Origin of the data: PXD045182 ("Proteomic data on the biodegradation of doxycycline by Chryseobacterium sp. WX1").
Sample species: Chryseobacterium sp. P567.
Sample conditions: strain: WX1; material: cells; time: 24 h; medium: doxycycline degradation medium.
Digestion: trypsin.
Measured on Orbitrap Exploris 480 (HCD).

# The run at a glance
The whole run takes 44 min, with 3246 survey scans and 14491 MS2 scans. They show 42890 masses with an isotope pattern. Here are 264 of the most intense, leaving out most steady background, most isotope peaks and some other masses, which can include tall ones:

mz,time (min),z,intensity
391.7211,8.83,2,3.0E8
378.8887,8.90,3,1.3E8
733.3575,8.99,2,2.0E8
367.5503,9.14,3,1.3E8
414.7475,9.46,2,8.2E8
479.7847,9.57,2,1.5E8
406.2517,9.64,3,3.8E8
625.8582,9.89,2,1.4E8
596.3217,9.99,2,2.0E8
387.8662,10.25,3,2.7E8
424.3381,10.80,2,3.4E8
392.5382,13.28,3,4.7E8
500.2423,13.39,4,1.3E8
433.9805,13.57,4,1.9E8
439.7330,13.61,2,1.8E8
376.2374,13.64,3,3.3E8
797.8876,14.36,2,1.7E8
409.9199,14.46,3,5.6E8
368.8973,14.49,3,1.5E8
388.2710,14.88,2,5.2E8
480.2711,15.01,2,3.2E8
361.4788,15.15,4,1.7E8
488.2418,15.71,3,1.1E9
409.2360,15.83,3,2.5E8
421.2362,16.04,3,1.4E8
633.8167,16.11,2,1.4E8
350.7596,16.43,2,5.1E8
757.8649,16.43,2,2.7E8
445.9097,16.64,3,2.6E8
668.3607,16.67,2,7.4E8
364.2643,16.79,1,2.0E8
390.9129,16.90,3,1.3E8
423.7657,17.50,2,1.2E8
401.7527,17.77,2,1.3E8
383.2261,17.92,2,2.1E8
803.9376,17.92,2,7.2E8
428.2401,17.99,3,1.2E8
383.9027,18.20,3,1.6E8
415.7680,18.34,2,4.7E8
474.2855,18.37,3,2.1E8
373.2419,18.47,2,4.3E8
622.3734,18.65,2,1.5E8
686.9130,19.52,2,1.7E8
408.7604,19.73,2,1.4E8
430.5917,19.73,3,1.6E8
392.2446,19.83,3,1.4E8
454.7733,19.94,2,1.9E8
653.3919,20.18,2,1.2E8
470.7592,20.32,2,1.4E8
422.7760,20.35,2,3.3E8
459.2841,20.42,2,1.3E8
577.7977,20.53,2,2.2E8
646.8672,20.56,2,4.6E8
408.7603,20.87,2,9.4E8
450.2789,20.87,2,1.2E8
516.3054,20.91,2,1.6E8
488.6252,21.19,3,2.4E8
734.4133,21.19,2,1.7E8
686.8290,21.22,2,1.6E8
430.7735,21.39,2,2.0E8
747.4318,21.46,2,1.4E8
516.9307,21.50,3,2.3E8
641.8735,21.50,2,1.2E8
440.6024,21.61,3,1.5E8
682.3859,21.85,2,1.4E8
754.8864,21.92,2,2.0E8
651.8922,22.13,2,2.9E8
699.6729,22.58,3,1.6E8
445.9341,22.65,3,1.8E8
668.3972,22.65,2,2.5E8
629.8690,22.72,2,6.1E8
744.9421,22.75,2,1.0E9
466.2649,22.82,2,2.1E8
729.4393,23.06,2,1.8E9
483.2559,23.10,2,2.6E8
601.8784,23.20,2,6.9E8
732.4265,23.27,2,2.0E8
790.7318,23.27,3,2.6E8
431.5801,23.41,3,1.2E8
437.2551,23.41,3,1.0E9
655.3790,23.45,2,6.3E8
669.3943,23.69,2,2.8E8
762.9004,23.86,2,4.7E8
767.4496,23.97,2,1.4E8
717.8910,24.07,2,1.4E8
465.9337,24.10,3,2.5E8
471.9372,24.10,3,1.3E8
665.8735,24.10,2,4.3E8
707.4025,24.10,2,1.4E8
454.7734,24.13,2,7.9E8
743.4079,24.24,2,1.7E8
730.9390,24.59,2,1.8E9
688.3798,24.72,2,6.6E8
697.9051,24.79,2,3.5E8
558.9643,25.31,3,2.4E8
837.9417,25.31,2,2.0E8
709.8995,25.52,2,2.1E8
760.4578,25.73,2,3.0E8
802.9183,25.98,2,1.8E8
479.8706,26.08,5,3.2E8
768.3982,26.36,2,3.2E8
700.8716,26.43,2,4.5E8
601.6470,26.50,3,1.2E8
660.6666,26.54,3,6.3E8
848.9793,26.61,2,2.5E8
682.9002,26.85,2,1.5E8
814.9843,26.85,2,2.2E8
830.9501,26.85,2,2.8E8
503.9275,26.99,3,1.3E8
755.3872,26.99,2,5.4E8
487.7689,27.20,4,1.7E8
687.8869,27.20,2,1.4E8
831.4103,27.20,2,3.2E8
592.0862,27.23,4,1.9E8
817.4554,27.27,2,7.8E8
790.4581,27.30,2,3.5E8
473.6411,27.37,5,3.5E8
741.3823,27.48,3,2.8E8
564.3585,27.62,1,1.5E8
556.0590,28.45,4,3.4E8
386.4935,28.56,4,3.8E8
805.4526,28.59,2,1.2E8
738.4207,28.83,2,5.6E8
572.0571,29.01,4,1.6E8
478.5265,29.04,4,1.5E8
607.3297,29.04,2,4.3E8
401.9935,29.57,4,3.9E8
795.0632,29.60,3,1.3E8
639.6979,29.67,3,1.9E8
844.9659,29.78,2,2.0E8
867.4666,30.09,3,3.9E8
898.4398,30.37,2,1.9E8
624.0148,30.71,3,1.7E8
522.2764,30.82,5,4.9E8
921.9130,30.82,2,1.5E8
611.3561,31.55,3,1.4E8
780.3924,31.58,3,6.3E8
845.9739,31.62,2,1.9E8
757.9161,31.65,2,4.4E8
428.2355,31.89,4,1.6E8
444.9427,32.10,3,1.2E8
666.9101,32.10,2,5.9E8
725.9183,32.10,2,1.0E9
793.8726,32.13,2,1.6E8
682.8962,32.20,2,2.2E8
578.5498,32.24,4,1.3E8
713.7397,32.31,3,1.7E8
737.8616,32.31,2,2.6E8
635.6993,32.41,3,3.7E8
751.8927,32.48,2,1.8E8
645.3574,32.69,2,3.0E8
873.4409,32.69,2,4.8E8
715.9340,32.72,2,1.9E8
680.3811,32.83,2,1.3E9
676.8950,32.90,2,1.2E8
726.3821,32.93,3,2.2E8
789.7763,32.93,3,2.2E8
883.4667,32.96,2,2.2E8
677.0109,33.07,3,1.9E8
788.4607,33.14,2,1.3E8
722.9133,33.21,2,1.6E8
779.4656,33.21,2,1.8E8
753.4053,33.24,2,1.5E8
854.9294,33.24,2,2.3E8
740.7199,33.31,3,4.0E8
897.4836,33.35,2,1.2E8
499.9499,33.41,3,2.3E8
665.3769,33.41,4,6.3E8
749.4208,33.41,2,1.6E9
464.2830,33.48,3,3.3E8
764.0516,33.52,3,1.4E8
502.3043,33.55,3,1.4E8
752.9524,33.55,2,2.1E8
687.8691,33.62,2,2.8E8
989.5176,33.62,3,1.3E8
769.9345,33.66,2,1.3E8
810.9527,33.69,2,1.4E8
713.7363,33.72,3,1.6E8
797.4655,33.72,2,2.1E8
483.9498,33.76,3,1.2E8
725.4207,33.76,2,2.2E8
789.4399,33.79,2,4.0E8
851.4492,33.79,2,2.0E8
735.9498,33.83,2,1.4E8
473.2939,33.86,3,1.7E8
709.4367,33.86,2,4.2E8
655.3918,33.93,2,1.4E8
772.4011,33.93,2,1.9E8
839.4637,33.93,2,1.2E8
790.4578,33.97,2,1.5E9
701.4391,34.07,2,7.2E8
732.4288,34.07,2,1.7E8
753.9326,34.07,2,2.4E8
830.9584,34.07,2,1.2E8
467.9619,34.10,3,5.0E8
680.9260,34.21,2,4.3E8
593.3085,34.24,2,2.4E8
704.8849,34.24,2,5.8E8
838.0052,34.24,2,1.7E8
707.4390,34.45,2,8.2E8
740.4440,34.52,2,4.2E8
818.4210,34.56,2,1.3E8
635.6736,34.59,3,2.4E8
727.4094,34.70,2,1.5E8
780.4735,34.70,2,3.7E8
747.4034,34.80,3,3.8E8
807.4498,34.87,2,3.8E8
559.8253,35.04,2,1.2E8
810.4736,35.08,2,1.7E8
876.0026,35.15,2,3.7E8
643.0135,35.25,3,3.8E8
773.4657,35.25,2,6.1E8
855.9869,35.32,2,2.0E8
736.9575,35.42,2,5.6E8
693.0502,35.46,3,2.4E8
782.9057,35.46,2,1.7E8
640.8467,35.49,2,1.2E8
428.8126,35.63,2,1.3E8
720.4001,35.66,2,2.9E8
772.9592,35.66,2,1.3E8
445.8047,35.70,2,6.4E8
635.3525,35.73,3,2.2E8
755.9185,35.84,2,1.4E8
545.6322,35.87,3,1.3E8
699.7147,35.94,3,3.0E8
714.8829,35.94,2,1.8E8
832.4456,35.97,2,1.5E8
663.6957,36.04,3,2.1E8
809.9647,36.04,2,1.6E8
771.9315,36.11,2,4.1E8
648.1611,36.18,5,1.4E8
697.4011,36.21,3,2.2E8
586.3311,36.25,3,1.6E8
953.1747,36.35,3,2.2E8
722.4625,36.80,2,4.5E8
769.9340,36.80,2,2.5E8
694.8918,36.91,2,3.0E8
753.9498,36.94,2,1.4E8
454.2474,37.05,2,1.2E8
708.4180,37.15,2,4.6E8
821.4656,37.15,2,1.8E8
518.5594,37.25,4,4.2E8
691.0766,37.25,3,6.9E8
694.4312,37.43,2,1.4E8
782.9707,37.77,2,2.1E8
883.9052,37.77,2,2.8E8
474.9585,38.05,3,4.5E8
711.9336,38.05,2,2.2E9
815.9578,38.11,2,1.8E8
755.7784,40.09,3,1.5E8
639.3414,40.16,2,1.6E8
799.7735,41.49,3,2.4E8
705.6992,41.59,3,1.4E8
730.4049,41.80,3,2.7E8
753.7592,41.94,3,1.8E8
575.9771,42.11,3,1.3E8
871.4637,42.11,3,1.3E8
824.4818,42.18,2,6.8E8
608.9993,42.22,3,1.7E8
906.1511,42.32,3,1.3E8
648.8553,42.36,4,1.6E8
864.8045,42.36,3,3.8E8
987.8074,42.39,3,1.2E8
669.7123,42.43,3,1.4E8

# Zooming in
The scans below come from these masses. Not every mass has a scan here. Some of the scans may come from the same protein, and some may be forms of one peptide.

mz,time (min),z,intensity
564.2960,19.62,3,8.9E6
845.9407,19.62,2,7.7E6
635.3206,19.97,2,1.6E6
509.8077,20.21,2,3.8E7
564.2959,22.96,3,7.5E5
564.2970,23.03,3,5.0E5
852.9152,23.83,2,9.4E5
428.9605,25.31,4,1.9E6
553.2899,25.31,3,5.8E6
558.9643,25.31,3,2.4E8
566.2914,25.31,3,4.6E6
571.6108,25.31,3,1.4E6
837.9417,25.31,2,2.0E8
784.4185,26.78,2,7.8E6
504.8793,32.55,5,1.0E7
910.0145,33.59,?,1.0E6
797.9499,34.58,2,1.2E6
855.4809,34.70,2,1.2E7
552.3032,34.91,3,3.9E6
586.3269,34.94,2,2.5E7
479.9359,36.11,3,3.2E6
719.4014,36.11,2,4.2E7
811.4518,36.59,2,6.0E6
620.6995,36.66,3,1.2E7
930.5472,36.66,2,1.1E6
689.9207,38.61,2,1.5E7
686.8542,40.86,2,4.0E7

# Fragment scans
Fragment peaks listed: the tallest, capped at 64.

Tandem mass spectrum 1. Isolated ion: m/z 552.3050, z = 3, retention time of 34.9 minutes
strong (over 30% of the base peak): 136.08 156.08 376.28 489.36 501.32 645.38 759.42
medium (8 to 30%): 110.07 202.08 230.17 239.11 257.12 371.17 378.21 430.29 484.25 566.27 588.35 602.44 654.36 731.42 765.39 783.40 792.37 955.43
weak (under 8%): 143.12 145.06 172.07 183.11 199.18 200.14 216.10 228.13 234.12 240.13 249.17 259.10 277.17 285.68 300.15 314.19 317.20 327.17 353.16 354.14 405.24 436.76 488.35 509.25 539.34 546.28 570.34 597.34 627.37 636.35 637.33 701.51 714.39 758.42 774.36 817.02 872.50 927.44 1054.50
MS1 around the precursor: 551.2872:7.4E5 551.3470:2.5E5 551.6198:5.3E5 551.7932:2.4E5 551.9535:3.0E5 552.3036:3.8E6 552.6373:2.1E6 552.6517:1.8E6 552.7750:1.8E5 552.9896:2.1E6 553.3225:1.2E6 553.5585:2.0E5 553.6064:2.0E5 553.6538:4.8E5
Best candidate: (tmt)-SLASGNIEGLINTH
Confidence: very strong
Annotated peaks: 110.07 = Imm-H, 145.06 = int SG, 156.08 = y1, 172.07 = int GN, 200.14 = int NI-CO, 216.10 = int NT, 228.13 = int NI, 230.17 = intact tag, 239.11 = y2-H2O, 257.12 = y2, 259.10 = int SGN, 300.15 = int IEG, 317.20 = b1, 353.16 = y3-H2O, 354.14 = y3-NH3, 371.17 = y3, 430.29 = b2, 484.25 = y4, 501.32 = b3, 570.34 = b4-H2O, 588.35 = b4, 597.34 = y5, 627.37 = b5-H2O, 636.35 = y6-H2O, 637.33 = y6-NH3, 645.38 = b5, 654.36 = y6, 731.42 = a6, 759.42 = b6, 765.39 = y7-H2O, 783.40 = y7, 872.50 = b7

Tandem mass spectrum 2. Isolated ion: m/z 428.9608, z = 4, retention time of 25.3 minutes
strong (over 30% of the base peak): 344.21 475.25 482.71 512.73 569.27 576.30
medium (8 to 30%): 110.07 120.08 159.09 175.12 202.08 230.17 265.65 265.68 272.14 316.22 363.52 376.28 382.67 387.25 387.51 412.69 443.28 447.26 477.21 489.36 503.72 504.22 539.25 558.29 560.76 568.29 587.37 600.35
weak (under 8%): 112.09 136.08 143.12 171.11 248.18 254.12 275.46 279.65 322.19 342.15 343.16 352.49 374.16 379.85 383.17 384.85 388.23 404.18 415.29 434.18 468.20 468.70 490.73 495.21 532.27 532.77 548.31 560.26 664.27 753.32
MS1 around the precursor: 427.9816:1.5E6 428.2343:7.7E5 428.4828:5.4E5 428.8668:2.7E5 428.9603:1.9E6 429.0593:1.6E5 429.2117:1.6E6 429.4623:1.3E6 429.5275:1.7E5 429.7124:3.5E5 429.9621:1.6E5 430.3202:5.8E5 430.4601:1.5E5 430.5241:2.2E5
Best candidate: (tmt)-NMTIAEQAAQVNR with a calcium ion in place of two protons (+37.947 Da); the site is not settled
Confidence: strong
Annotated peaks: 112.09 = Imm-R-NH3, 175.12 = y1, 230.17 = intact tag, 272.14 = y2-NH3, 316.22 = a1, 344.21 = b1, 388.23 = y3, 447.26 = a2, 468.20 = y8-H2O^2, 468.70 = y8-NH3^2, 475.25 = b2, 477.21 = y8^2, 503.72 = y9-H2O^2, 504.22 = y9-NH3^2, 512.73 = y9^2, 548.31 = a3, 558.29 = b3-H2O, 560.26 = y10-H2O^2, 560.76 = y10-NH3^2, 569.27 = y10^2, 576.30 = b3

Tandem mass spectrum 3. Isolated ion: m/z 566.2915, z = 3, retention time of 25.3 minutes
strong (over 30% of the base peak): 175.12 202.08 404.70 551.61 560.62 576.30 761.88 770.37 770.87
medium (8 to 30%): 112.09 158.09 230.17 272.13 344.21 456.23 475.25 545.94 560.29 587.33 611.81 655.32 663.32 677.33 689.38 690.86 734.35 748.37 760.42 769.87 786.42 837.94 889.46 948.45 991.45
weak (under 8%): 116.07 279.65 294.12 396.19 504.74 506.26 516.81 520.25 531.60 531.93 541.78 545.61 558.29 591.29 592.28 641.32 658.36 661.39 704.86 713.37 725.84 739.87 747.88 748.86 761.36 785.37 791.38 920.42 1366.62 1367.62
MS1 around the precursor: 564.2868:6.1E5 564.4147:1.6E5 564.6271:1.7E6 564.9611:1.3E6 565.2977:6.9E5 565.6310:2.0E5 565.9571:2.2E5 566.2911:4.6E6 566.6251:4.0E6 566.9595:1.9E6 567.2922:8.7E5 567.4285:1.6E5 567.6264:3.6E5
Compared with scan 2, the neutral mass is about 15.96 Da lighter. Shared peaks include that scan's b1, b2, b3 and y1. Shifted by that mass, divided by the ion's charge: that scan's y9^2 to 504.74.
Best candidate: (tmt)-NMTIAEQAAQVNR plus a sodium ion in place of a proton (+21.982 Da), site not determined
Confidence: strong
Annotated peaks: 112.09 = Imm-R-NH3, 158.09 = y1-NH3, 175.12 = y1, 230.17 = intact tag, 272.13 = y2-NH3, 344.21 = b1, 475.25 = b2, 504.74 = y9^2, 558.29 = b3-H2O, 560.29 = precursor-H2O^3, 560.62 = precursor-NH3^3, 576.30 = b3, 587.33 = y5, 611.81 = y11^2, 658.36 = y6, 661.39 = a4, 677.33 = y12^2, 689.38 = b4, 760.42 = b5, 786.42 = y7, 920.42 = y8-NH3, 991.45 = y9-NH3

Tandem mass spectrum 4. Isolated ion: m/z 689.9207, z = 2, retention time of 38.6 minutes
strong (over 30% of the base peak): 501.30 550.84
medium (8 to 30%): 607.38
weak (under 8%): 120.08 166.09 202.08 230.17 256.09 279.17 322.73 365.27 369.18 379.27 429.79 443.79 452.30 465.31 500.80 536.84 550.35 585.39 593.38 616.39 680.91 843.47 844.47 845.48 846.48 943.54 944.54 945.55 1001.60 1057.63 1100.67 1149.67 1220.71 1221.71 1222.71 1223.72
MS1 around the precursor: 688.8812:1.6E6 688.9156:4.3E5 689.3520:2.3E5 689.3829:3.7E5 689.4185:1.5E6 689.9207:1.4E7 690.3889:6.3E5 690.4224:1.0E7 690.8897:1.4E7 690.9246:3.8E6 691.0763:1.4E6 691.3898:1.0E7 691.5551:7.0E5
Best candidate: (tmt)-GK(tmt)LEDVIF
Confidence: strong
Annotated peaks: 120.08 = Imm-F, 166.09 = y1, 230.17 = intact tag, 279.17 = y2, 443.79 = b4^2, 501.30 = b5^2, 550.84 = b6^2, 607.38 = b7^2, 680.91 = precursor-H2O^2, 1001.60 = b5, 1100.67 = b6

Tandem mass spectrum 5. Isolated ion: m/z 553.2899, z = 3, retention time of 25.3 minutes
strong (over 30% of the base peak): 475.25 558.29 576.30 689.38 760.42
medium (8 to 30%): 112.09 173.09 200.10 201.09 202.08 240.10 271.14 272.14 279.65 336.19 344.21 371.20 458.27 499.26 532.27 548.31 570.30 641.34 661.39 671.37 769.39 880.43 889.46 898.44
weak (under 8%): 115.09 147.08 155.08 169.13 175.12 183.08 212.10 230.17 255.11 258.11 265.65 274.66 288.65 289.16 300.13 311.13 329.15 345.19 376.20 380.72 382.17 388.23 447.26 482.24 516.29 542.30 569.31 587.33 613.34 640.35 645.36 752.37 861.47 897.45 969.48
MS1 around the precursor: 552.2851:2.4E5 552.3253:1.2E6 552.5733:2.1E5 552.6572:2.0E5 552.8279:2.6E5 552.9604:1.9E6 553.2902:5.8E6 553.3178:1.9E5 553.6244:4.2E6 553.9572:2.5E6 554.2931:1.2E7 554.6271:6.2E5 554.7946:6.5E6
Best candidate: unassigned

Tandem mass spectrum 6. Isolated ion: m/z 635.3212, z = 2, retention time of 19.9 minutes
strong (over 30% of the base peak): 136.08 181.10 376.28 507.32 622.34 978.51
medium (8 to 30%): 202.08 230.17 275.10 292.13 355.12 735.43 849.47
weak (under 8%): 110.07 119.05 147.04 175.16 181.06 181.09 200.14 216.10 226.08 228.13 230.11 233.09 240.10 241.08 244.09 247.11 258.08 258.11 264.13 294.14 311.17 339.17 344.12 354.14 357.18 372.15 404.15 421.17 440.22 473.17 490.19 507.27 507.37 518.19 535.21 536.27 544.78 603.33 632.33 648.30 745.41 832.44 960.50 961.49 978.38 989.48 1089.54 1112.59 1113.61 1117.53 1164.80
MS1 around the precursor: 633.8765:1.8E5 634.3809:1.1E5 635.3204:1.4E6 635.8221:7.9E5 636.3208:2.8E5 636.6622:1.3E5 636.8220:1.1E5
Best candidate: YQENLDMK(tmt)
Confidence: very strong
Annotated peaks: 136.08 = Imm-Y, 200.14 = int NL-CO, 216.10 = int EN-CO, 226.08 = int EN-H2O, 228.13 = int NL, 230.11 = int QE-CO, 230.17 = intact tag, 240.10 = int QE-H2O, 244.09 = int EN, 258.11 = int QE, 264.13 = a2, 275.10 = b2-NH3, 292.13 = b2, 339.17 = int ENL-H2O, 354.14 = int QEN-H2O, 357.18 = int ENL, 372.15 = int QEN, 376.28 = y1, 404.15 = b3-NH3, 421.17 = b3, 507.32 = y2, 518.19 = b4-NH3, 535.21 = b4, 544.78 = y7-H2O^2, 622.34 = y3, 648.30 = b5, 735.43 = y4, 832.44 = y5-NH3, 849.47 = y5, 960.50 = y6-H2O, 961.49 = y6-NH3, 978.51 = y6, 1089.54 = y7-NH3

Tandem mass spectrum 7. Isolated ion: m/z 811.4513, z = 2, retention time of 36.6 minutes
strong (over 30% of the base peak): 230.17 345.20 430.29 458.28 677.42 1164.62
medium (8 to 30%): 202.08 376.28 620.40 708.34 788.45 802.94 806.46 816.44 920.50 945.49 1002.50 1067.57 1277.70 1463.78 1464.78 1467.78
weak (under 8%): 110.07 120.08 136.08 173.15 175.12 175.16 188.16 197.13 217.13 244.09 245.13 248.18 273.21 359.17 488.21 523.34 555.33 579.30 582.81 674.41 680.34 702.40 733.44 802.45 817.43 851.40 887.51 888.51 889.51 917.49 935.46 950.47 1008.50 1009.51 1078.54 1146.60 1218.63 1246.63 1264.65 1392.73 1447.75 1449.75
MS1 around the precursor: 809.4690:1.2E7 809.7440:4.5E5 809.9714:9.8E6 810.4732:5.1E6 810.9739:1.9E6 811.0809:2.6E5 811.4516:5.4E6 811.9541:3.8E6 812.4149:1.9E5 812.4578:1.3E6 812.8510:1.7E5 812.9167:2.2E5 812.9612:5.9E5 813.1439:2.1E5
Best candidate: (tmt)-DIPFNEGPFK(tmt)
Confidence: very strong
Annotated peaks: 120.08 = Imm-F, 217.13 = int PF-CO, 230.17 = intact tag, 244.09 = int NE, 245.13 = int PF, 345.20 = b1, 359.17 = int PFN, 376.28 = y1, 430.29 = a2, 458.28 = b2, 488.21 = int PFNE, 523.34 = y2, 555.33 = b3, 582.81 = y8^2, 620.40 = y3, 674.41 = a4, 677.42 = y4, 702.40 = b4, 788.45 = y5-H2O, 802.45 = precursor-H2O^2, 802.94 = precursor-NH3^2, 806.46 = y5, 816.44 = b5, 917.49 = a6, 920.50 = y6, 945.49 = b6, 1002.50 = b7, 1067.57 = y7, 1146.60 = y8-H2O, 1164.62 = y8, 1218.63 = a9, 1246.63 = b9, 1277.70 = y9

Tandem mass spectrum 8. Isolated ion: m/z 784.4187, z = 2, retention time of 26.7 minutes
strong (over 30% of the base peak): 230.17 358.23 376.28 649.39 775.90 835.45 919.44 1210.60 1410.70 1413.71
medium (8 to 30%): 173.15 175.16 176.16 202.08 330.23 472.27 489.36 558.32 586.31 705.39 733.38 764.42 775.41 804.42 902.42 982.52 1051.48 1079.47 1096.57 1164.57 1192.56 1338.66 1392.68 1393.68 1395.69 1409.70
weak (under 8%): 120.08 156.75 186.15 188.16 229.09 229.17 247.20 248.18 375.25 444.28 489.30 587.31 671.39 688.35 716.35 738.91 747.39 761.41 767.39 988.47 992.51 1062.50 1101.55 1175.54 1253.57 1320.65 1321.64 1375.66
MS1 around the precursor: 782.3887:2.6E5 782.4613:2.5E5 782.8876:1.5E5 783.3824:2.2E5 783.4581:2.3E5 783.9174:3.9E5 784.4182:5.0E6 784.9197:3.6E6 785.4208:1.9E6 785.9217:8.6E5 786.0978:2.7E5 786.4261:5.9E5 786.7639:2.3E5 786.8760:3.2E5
Best candidate: (tmt)-QNNFADC(cam)IK(tmt)
Confidence: very strong
Annotated peaks: 120.08 = Imm-F, 229.09 = int NN, 230.17 = intact tag, 330.23 = a1, 358.23 = b1, 376.28 = y1, 444.28 = a2, 472.27 = b2, 489.36 = y2, 558.32 = a3, 586.31 = b3, 649.39 = y3, 705.39 = a4, 716.35 = b4-NH3, 733.38 = b4, 747.39 = y4-NH3, 764.42 = y4, 775.41 = precursor-H2O^2, 775.90 = precursor-NH3^2, 804.42 = b5, 835.45 = y5, 902.42 = b6-NH3, 919.44 = b6, 982.52 = y6, 1051.48 = a7, 1079.47 = b7, 1096.57 = y7, 1164.57 = a8, 1175.54 = b8-NH3, 1192.56 = b8, 1210.60 = y8

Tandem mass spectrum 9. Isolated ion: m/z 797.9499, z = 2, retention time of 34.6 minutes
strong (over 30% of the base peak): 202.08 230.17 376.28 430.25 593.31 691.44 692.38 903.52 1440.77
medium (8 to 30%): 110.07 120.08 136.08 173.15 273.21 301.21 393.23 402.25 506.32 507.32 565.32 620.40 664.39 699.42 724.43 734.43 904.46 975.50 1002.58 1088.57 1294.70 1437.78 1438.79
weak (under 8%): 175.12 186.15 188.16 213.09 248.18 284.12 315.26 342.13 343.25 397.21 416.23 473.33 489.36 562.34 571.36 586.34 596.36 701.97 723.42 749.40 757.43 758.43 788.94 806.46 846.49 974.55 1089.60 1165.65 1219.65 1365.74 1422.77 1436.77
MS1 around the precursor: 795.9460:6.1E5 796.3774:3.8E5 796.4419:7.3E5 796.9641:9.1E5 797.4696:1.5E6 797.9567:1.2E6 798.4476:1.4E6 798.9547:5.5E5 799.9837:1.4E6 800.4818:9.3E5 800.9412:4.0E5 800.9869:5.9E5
Best candidate: (tmt)-AEYVPDALMK(tmt)
Confidence: very strong
Annotated peaks: 136.08 = Imm-Y, 213.09 = int PD, 230.17 = intact tag, 273.21 = a1, 284.12 = int PDA, 301.21 = b1, 376.28 = y1, 397.21 = int PDAL, 402.25 = a2, 430.25 = b2, 507.32 = y2, 565.32 = a3, 593.31 = b3, 620.40 = y3, 664.39 = a4, 691.44 = y4, 692.38 = b4, 788.94 = precursor-H2O^2, 806.46 = y5, 903.52 = y6, 904.46 = b6, 975.50 = b7, 1002.58 = y7, 1088.57 = b8, 1165.65 = y8, 1294.70 = y9

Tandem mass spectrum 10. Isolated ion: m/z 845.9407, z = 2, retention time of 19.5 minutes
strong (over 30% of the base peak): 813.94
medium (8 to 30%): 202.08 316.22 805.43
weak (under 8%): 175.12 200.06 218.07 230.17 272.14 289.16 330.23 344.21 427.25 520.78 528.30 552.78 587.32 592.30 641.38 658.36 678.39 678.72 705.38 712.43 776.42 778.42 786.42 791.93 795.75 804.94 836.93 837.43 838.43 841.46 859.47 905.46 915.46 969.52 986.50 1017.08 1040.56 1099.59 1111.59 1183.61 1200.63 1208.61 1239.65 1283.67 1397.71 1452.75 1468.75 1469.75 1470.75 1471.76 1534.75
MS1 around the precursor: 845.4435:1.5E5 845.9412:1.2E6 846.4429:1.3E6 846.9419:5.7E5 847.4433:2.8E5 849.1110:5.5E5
Against scan 3, this peptide measures about 5.99 Da lighter. Shared peaks include that scan's b1, y1, y5, y6 and y7.
Best candidate: (tmt)-NM(ox)TIAEQAAQVNR
Confidence: very strong
Annotated peaks: 175.12 = y1, 230.17 = intact tag, 272.14 = y2-NH3, 289.16 = y2, 316.22 = a1, 344.21 = b1, 427.25 = b2-CH4SO, 528.30 = b3-CH4SO, 587.32 = y5, 592.30 = b3, 641.38 = b4-CH4SO, 658.36 = y6, 705.38 = b4, 776.42 = b5, 786.42 = y7, 813.94 = precursor-CH4SO^2, 836.93 = precursor-H2O^2, 837.43 = precursor-NH3^2, 841.46 = b6-CH4SO, 905.46 = b6, 915.46 = y8, 969.52 = b7-CH4SO, 986.50 = y9, 1040.56 = b8-CH4SO, 1099.59 = y10, 1111.59 = b9-CH4SO, 1183.61 = y11-NH3, 1200.63 = y11, 1239.65 = b10-CH4SO, 1283.67 = y12-CH4SO

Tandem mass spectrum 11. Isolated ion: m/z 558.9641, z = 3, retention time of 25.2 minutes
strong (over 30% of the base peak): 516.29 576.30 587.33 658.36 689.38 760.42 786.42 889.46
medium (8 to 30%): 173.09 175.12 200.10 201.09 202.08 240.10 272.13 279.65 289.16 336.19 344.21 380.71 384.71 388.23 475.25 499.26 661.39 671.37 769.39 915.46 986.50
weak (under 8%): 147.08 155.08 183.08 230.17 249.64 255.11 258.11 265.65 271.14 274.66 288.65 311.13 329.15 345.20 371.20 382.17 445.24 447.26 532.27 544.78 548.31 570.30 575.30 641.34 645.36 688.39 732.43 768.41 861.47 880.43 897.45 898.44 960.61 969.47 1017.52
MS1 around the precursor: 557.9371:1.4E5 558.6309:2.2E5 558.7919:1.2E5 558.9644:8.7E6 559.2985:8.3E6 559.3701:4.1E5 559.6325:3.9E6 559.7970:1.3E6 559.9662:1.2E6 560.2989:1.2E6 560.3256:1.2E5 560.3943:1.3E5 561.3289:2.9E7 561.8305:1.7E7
Relative to scan 10, this peptide measures about 16.00 Da lighter. The peaks in common include scan 10's b1, y1, y2, y5, y6, y7, y8 and y9. Moved by the same mass: scan 10's b3 to 576.30, b4 to 689.38, b5 to 760.42, b6 to 889.46.
Best candidate: (tmt)-NMTIAEQAAQVNR
Confidence: very strong
Annotated peaks: 173.09 = int AE-CO, 175.12 = y1, 183.08 = int AE-H2O, 200.10 = int QA, 201.09 = int AE, 230.17 = intact tag, 240.10 = int EQ-H2O, 258.11 = int EQ, 271.14 = int QAA, 272.13 = y2-NH3, 289.16 = y2, 311.13 = int AEQ-H2O, 329.15 = int AEQ, 344.21 = b1, 371.20 = y3-NH3, 388.23 = y3, 447.26 = a2, 475.25 = b2, 499.26 = y4-NH3, 516.29 = y4, 548.31 = a3, 570.30 = y5-NH3, 576.30 = b3, 587.33 = y5, 641.34 = y6-NH3, 658.36 = y6, 661.39 = a4, 671.37 = b4-H2O, 689.38 = b4, 732.43 = a5, 760.42 = b5, 769.39 = y7-NH3, 786.42 = y7, 861.47 = a6, 889.46 = b6, 897.45 = y8-H2O, 898.44 = y8-NH3, 915.46 = y8, 969.47 = y9-NH3, 986.50 = y9, 1017.52 = b7

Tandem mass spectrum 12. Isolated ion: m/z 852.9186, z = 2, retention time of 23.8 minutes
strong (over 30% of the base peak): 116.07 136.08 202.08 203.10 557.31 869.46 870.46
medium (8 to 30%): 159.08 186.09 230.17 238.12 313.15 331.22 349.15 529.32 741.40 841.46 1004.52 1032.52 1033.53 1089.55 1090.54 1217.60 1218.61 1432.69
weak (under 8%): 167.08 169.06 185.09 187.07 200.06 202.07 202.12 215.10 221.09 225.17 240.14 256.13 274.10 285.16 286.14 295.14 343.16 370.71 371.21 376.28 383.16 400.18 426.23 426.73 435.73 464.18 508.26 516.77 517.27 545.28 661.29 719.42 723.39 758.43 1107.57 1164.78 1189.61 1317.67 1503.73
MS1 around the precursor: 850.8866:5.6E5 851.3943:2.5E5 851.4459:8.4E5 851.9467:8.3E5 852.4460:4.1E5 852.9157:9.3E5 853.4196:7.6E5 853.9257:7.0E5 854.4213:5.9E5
Best candidate: (tmt)-TPEPSQYGQVDASP
Confidence: very strong
Annotated peaks: 116.07 = y1, 136.08 = Imm-Y, 159.08 = int AS, 185.09 = y2-H2O, 186.09 = int GQ, 187.07 = int DA, 203.10 = y2, 215.10 = int VD, 221.09 = int YG, 230.17 = intact tag, 256.13 = y3-H2O, 274.10 = int DAS, 285.16 = int GQV, 286.14 = int VDA, 295.14 = int PSQ-H2O, 313.15 = int PSQ, 331.22 = b1, 343.16 = int QVD, 349.15 = int QYG, 400.18 = int GQVD, 529.32 = a3, 557.31 = b3, 661.29 = int PSQYGQ, 723.39 = b5-H2O, 741.40 = b5, 841.46 = a6, 869.46 = b6, 870.46 = b6 M+1, 1004.52 = a7, 1032.52 = b7, 1033.53 = b7 M+1, 1089.55 = b8, 1090.54 = b8 M+1, 1189.61 = a9, 1217.60 = b9

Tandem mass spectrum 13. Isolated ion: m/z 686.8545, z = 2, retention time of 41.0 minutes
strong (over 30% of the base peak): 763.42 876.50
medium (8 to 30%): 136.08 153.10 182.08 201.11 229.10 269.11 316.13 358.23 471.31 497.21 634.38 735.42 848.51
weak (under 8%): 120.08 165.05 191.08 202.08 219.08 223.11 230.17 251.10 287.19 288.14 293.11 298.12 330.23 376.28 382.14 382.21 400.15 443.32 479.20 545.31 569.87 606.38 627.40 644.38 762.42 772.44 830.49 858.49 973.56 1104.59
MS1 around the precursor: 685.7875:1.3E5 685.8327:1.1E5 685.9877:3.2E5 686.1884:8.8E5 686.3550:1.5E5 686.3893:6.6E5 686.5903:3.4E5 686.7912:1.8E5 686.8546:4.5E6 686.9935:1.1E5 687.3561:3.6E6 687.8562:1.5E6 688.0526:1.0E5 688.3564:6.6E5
Best candidate: (tmt)-GALYELPMSY
Confidence: very strong
Annotated peaks: 136.08 = Imm-Y, 182.08 = y1, 191.08 = int MS-CO, 201.11 = int PM-CO, 219.08 = int MS, 229.10 = int PM, 230.17 = intact tag, 251.10 = y2-H2O, 269.11 = y2, 287.19 = b1, 293.11 = int YE, 298.12 = int PMS-H2O, 316.13 = int PMS, 330.23 = a2, 358.23 = b2, 382.14 = y3-H2O, 400.15 = y3, 443.32 = a3, 471.31 = b3, 479.20 = y4-H2O, 497.21 = y4, 606.38 = a4, 634.38 = b4, 735.42 = a5, 763.42 = b5, 848.51 = a6, 858.49 = b6-H2O, 876.50 = b6, 973.56 = b7, 1104.59 = b8

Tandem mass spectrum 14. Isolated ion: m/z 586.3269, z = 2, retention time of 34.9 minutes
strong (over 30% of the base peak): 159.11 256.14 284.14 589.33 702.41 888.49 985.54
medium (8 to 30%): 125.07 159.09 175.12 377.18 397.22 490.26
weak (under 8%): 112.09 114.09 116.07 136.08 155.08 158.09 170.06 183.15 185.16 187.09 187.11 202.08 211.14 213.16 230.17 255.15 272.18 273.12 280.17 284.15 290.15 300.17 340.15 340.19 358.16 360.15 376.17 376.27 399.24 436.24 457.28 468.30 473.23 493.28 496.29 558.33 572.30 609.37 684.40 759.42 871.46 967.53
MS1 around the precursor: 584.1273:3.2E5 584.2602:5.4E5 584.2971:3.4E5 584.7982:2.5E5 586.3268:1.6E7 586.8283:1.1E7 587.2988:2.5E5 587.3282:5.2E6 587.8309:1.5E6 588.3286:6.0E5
Best candidate: SVPWIVISDR
Confidence: very strong
Annotated peaks: 112.09 = Imm-R-NH3, 158.09 = y1-NH3, 159.09 = Imm-W, 159.11 = a2, 175.12 = y1, 185.16 = int IV-CO, 187.11 = b2, 213.16 = int IV, 256.14 = int PW-CO, 272.18 = int WI-CO, 273.12 = y2-NH3, 284.14 = int PW, 290.15 = y2, 300.17 = int WI, 360.15 = y3-NH3, 377.18 = y3, 397.22 = int PWI, 399.24 = int WIV, 436.24 = y7-NH3^2, 473.23 = y4-NH3, 490.26 = y4, 493.28 = y8^2, 496.29 = int VPWI, 572.30 = y5-NH3, 589.33 = y5, 609.37 = int PWIVI, 684.40 = y6-H2O, 702.41 = y6, 871.46 = y7-NH3, 888.49 = y7, 967.53 = y8-H2O, 985.54 = y8

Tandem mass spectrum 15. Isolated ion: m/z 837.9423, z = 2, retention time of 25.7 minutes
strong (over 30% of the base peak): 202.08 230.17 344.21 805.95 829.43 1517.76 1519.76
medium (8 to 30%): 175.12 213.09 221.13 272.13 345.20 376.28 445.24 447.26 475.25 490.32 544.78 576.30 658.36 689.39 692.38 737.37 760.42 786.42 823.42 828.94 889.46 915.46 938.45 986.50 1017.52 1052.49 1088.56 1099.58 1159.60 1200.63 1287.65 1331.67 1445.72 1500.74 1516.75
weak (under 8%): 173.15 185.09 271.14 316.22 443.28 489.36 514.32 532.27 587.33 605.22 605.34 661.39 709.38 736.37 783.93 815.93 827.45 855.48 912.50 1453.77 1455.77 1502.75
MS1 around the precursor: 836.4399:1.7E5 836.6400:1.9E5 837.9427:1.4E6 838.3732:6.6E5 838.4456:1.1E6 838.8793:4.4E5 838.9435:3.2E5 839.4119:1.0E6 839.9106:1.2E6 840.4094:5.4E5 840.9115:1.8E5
Same neutral mass as scan 11, at another charge. Shared peaks include that scan's b6, b7, y1, y5, y6, y7, y8 and y9.
Best candidate: (tmt)-NMTIAEQAAQVNR
Confidence: very strong
Annotated peaks: 175.12 = y1, 230.17 = intact tag, 271.14 = int QAA, 272.13 = y2-NH3, 316.22 = a1, 344.21 = b1, 447.26 = a2, 475.25 = b2, 576.30 = b3, 587.33 = y5, 658.36 = y6, 661.39 = a4, 689.39 = b4, 760.42 = b5, 786.42 = y7, 828.94 = precursor-H2O^2, 829.43 = precursor-NH3^2, 889.46 = b6, 915.46 = y8, 986.50 = y9, 1017.52 = b7, 1088.56 = b8, 1099.58 = y10, 1159.60 = b9, 1200.63 = y11, 1287.65 = b10, 1331.67 = y12

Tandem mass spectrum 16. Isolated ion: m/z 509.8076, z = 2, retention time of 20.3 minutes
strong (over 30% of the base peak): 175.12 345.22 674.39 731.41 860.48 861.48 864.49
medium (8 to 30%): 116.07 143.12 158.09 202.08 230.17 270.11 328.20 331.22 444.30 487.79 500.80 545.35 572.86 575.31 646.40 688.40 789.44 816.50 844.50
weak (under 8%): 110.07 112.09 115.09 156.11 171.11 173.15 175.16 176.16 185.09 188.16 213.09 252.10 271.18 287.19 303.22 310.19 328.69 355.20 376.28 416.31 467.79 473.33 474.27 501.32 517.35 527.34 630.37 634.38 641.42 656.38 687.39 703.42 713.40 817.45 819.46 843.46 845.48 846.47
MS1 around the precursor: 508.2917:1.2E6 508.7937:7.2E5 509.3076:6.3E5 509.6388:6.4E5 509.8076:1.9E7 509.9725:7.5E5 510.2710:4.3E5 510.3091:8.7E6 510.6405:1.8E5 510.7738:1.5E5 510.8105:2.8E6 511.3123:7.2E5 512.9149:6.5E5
Best candidate: (tmt)-TLTEGIR
Confidence: very strong
Annotated peaks: 112.09 = Imm-R-NH3, 143.12 = int GI-CO, 158.09 = y1-NH3, 171.11 = int GI, 175.12 = y1, 230.17 = intact tag, 271.18 = y2-NH3, 303.22 = a1, 328.20 = y3-NH3, 331.22 = b1, 345.22 = y3, 416.31 = a2, 444.30 = b2, 474.27 = y4, 500.80 = precursor-H2O^2, 517.35 = a3, 527.34 = b3-H2O, 545.35 = b3, 575.31 = y5, 646.40 = a4, 656.38 = b4-H2O, 674.39 = b4, 688.40 = y6, 703.42 = a5, 713.40 = b5-H2O, 731.41 = b5, 816.50 = a6, 844.50 = b6

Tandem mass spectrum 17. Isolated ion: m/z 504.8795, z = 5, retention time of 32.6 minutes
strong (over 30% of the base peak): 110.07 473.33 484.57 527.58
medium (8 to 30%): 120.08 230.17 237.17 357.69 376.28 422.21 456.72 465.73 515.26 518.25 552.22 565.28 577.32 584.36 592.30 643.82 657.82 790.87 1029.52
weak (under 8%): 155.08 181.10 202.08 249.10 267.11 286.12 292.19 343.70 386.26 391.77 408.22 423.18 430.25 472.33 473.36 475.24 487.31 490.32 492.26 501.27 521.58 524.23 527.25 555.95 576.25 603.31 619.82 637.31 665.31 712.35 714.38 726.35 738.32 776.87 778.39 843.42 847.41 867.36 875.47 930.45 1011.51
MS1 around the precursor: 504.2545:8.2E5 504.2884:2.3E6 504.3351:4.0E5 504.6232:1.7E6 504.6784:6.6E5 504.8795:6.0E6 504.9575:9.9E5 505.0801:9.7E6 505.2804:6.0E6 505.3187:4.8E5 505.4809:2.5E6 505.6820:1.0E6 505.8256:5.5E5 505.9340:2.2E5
Best candidate: (tmt)-AEFHESVPGMHEIIIQPK(tmt)
Confidence: very strong
Annotated peaks: 110.07 = Imm-H, 120.08 = Imm-F, 155.08 = int PG, 230.17 = intact tag, 237.17 = y2^2, 249.10 = int HE-H2O, 267.11 = int HE, 286.12 = int PGM, 357.69 = b4^2, 376.28 = y1, 422.21 = b5^2, 423.18 = int PGMH, 430.25 = b2, 456.72 = b6-H2O^2, 465.73 = b6^2, 473.33 = y2, 484.57 = b11^3, 515.26 = b7^2, 527.58 = b12^3, 552.22 = int PGMHE, 565.28 = b13^3, 577.32 = b3, 584.36 = y3-NH3, 592.30 = b9^2, 657.82 = b10^2, 665.31 = int PGMHEI, 714.38 = b4, 726.35 = b11^2, 790.87 = b12^2, 843.42 = b5, 847.41 = b13^2, 930.45 = b6, 1011.51 = b7-H2O, 1029.52 = b7

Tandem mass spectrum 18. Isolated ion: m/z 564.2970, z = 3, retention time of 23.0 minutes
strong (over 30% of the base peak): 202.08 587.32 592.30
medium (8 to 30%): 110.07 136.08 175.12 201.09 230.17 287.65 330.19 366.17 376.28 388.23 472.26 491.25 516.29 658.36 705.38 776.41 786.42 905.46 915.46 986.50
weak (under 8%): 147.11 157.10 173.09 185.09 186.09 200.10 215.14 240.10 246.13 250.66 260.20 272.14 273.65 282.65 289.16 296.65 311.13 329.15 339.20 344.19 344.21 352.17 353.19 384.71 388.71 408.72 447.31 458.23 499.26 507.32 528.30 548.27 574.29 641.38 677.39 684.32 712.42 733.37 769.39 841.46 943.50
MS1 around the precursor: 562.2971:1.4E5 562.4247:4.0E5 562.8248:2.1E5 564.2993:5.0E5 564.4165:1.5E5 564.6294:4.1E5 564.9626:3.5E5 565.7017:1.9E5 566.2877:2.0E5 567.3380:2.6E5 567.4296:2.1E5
The same neutral mass as scan 10, in a different charge state, but 4 min later. Shared peaks include scan 10's b6, y1, y2, y5, y6, y7, y8 and y9.
Best candidate: (tmt)-NM(ox)TIAEQAAQVNR
Confidence: very strong
Annotated peaks: 173.09 = int AE-CO, 175.12 = y1, 200.10 = int QA, 201.09 = int AE, 215.14 = int TI, 230.17 = intact tag, 272.14 = y2-NH3, 289.16 = y2, 311.13 = int AEQ-H2O, 329.15 = int AEQ, 344.21 = b1, 388.23 = y3, 458.23 = y8^2, 491.25 = b2, 499.26 = y4-NH3, 516.29 = y4, 528.30 = b3-CH4SO, 574.29 = b3-H2O, 587.32 = y5, 592.30 = b3, 641.38 = b4-CH4SO, 658.36 = y6, 677.39 = a4, 705.38 = b4, 712.42 = b5-CH4SO, 769.39 = y7-NH3, 776.41 = b5, 786.42 = y7, 841.46 = b6-CH4SO, 905.46 = b6, 915.46 = y8, 986.50 = y9

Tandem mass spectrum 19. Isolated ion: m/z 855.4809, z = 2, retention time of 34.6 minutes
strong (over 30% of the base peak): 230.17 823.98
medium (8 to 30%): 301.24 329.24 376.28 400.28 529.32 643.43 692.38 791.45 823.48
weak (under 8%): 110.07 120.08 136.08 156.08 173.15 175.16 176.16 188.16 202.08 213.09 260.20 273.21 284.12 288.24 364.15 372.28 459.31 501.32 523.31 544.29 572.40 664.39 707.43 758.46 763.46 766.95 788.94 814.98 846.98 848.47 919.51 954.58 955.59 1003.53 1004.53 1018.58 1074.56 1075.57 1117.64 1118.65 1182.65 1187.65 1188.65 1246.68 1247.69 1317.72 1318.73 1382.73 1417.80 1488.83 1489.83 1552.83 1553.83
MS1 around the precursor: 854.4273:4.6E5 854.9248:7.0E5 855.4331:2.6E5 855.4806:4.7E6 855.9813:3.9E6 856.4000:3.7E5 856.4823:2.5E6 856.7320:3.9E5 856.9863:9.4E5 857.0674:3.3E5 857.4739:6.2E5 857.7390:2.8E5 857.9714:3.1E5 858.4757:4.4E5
Best candidate: (tmt)-VAEYVPDALM(ox)K(tmt)
Confidence: very strong
Annotated peaks: 136.08 = Imm-Y, 230.17 = intact tag, 284.12 = int PDA, 301.24 = a1, 329.24 = b1, 364.15 = int AEY, 372.28 = a2, 376.28 = y1, 400.28 = b2, 459.31 = y2-CH4SO, 501.32 = a3, 523.31 = y2, 529.32 = b3, 572.40 = y3-CH4SO, 643.43 = y4-CH4SO, 664.39 = a4, 692.38 = b4, 707.43 = y4, 758.46 = y5-CH4SO, 763.46 = a5, 791.45 = b5, 823.48 = precursor-CH4SO^2, 919.51 = y6, 954.58 = y7-CH4SO, 1003.53 = b7, 1004.53 = b7 M+1, 1018.58 = y7, 1074.56 = b8, 1075.57 = b8 M+1, 1117.64 = y8-CH4SO, 1187.65 = b9, 1246.68 = y9-CH4SO, 1317.72 = y10-CH4SO

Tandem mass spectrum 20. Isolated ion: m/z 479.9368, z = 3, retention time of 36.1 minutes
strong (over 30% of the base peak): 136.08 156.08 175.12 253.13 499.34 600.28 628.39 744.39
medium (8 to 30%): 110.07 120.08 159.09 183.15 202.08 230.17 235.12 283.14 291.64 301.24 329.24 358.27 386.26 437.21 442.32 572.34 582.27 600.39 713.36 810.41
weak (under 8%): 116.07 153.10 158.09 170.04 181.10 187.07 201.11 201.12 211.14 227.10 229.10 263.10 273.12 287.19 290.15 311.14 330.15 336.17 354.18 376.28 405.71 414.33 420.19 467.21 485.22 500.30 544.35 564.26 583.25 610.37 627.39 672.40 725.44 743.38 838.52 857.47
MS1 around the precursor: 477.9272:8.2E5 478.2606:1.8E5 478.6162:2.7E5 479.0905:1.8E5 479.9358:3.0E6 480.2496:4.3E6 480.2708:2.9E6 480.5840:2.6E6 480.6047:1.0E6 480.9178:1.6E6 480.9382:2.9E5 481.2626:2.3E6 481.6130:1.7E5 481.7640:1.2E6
Best candidate: (tmt)-VLGEPIYFDR
Confidence: very strong
Annotated peaks: 120.08 = Imm-F, 136.08 = Imm-Y, 158.09 = y1-NH3, 175.12 = y1, 183.15 = int PI-CO, 187.07 = int GE, 211.14 = int PI, 227.10 = int EP, 230.17 = intact tag, 263.10 = int FD, 273.12 = y2-NH3, 283.14 = int YF-CO, 290.15 = y2, 291.64 = y4-H2O^2, 301.24 = a1, 311.14 = int YF, 329.24 = b1, 405.71 = y6^2, 414.33 = a2, 420.19 = y3-NH3, 437.21 = y3, 442.32 = b2, 499.34 = b3, 582.27 = y4-H2O, 583.25 = y4-NH3, 600.28 = y4, 600.39 = a4, 610.37 = b4-H2O, 628.39 = b4, 713.36 = y5, 725.44 = b5, 810.41 = y6, 838.52 = b6

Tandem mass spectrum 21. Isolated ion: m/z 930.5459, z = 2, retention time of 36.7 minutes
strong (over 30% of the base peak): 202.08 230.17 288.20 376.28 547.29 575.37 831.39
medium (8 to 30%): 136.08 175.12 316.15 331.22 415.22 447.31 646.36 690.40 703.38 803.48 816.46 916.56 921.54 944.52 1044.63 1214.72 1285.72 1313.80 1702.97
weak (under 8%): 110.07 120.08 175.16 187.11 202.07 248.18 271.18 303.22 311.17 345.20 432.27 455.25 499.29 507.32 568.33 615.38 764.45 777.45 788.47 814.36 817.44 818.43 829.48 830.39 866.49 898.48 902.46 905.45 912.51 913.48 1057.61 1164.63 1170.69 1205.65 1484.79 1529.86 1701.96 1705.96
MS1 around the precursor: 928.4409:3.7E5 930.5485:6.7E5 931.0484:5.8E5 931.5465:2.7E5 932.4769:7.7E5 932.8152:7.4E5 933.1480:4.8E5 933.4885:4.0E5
Best candidate: (tmt)-TTDVGLQIIDQAK(tmt)
Confidence: very strong
Annotated peaks: 230.17 = intact tag, 303.22 = a1, 316.15 = int TDV, 331.22 = b1, 376.28 = y1, 432.27 = b2, 447.31 = y2, 547.29 = b3, 575.37 = y3, 646.36 = b4, 690.40 = y4, 703.38 = b5, 788.47 = a6, 803.48 = y5, 816.46 = b6, 916.56 = y6, 921.54 = precursor-H2O^2, 944.52 = b7, 1044.63 = y7, 1057.61 = b8, 1170.69 = b9, 1214.72 = y9, 1285.72 = b10, 1313.80 = y10, 1529.86 = y12

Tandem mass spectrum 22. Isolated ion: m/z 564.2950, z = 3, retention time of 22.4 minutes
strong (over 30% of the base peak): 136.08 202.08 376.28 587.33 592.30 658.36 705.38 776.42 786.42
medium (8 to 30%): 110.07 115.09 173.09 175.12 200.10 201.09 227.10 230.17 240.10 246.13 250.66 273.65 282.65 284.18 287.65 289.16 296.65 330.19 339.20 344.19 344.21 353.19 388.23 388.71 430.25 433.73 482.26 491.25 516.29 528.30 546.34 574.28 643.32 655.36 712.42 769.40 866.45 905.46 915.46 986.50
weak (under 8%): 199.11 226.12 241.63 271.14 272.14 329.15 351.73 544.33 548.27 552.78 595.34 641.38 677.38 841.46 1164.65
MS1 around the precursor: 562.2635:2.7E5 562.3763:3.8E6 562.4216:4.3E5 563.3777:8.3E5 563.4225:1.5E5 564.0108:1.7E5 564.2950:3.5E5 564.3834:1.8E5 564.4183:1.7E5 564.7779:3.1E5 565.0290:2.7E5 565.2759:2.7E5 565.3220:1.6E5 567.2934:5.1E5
Same neutral mass as scan 10, in a different charge state, but 3 min later. The peaks in common include scan 10's b6, y1, y2, y5, y6, y7, y8 and y9.
Best candidate: (tmt)-NM(ox)TIAEQAAQVNR
Confidence: very strong
Annotated peaks: 173.09 = int AE-CO, 175.12 = y1, 200.10 = int QA, 201.09 = int AE, 230.17 = intact tag, 271.14 = int QAA, 272.14 = y2-NH3, 289.16 = y2, 329.15 = int AEQ, 344.21 = b1, 388.23 = y3, 491.25 = b2, 516.29 = y4, 528.30 = b3-CH4SO, 574.28 = b3-H2O, 587.33 = y5, 592.30 = b3, 641.38 = b4-CH4SO, 658.36 = y6, 677.38 = a4, 705.38 = b4, 712.42 = b5-CH4SO, 769.40 = y7-NH3, 776.42 = b5, 786.42 = y7, 841.46 = b6-CH4SO, 905.46 = b6, 915.46 = y8, 986.50 = y9

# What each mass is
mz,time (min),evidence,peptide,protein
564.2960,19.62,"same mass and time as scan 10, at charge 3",(tmt)-NM(ox)TIAEQAAQVNR,guaB
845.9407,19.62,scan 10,(tmt)-NM(ox)TIAEQAAQVNR,guaB
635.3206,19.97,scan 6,YQENLDMK(tmt),guaB
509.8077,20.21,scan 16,(tmt)-TLTEGIR,DUF4919 domain-containing protein (A0A411DRS1)
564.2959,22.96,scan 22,(tmt)-NM(ox)TIAEQAAQVNR,guaB
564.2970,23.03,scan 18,(tmt)-NM(ox)TIAEQAAQVNR,guaB
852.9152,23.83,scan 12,(tmt)-TPEPSQYGQVDASP,VWA domain-containing protein (A0A411DND8)
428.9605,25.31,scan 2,"(tmt)-NMTIAEQAAQVNR, carrying a calcium ion in place of two protons (+37.947 Da) at an undetermined site",guaB
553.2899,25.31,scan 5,unassigned,-
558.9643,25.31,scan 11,(tmt)-NMTIAEQAAQVNR,guaB
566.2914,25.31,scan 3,"(tmt)-NMTIAEQAAQVNR plus a sodium ion in place of a proton (+21.982 Da), site not determined",guaB
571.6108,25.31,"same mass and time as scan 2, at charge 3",(tmt)-NMTIAEQAAQVNR + a calcium ion in place of two protons (+37.947 Da) (site open),guaB
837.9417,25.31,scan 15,(tmt)-NMTIAEQAAQVNR,guaB
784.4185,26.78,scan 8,(tmt)-QNNFADC(cam)IK(tmt),DUF4919 domain-containing protein (A0A411DRS1)
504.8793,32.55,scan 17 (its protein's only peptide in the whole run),(tmt)-AEFHESVPGMHEIIIQPK(tmt),prmA (rests on one peptide)
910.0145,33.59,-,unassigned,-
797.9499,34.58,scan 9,(tmt)-AEYVPDALMK(tmt),VWA domain-containing protein (A0A411DND8)
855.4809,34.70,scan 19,(tmt)-VAEYVPDALM(ox)K(tmt),VWA domain-containing protein (A0A411DND8)
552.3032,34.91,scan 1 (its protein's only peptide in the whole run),(tmt)-SLASGNIEGLINTH,ccoN (rests on one peptide)
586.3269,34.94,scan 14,SVPWIVISDR,VWA domain-containing protein (A0A411DND8)
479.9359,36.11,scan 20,(tmt)-VLGEPIYFDR,VWA domain-containing protein (A0A411DND8)
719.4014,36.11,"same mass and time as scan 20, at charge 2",(tmt)-VLGEPIYFDR,VWA domain-containing protein (A0A411DND8)
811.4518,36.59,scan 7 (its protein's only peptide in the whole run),(tmt)-DIPFNEGPFK(tmt),GLPGLI family protein (A0AAD1DX88) (rests on one peptide)
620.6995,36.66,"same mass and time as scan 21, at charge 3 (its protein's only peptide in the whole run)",(tmt)-TTDVGLQIIDQAK(tmt),LysR family transcriptional regulator (A0A411DNW0) (rests on one peptide)
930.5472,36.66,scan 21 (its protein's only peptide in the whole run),(tmt)-TTDVGLQIIDQAK(tmt),LysR family transcriptional regulator (A0A411DNW0) (rests on one peptide)
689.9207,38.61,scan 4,(tmt)-GK(tmt)LEDVIF,guaB
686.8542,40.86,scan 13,(tmt)-GALYELPMSY,VWA domain-containing protein (A0A411DND8)

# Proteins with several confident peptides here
- Scans 2, 3, 4, 6, 10, 11, 15, 18 and 22: 3 peptides of Inosine-5'-monophosphate dehydrogenase (guaB, A0A411DHV2, Chryseobacterium indologenes). These scans cover residues 76-88, 144-151 and 425-432 of its 486 residues.
- Scans 8 and 16: 2 peptides of DUF4919 domain-containing protein (EU348_18400, A0A411DRS1, Chryseobacterium indologenes). These scans cover residues 90-98 and 139-145 of its 211 residues.
- Scans 9, 12, 13, 14, 19 and 20: 6 peptides of VWA domain-containing protein (EU348_11680, A0A411DND8, Chryseobacterium indologenes). These scans cover residues 30-43, 52-61, 97-107, 315-324 and 703-712 of its 801 residues.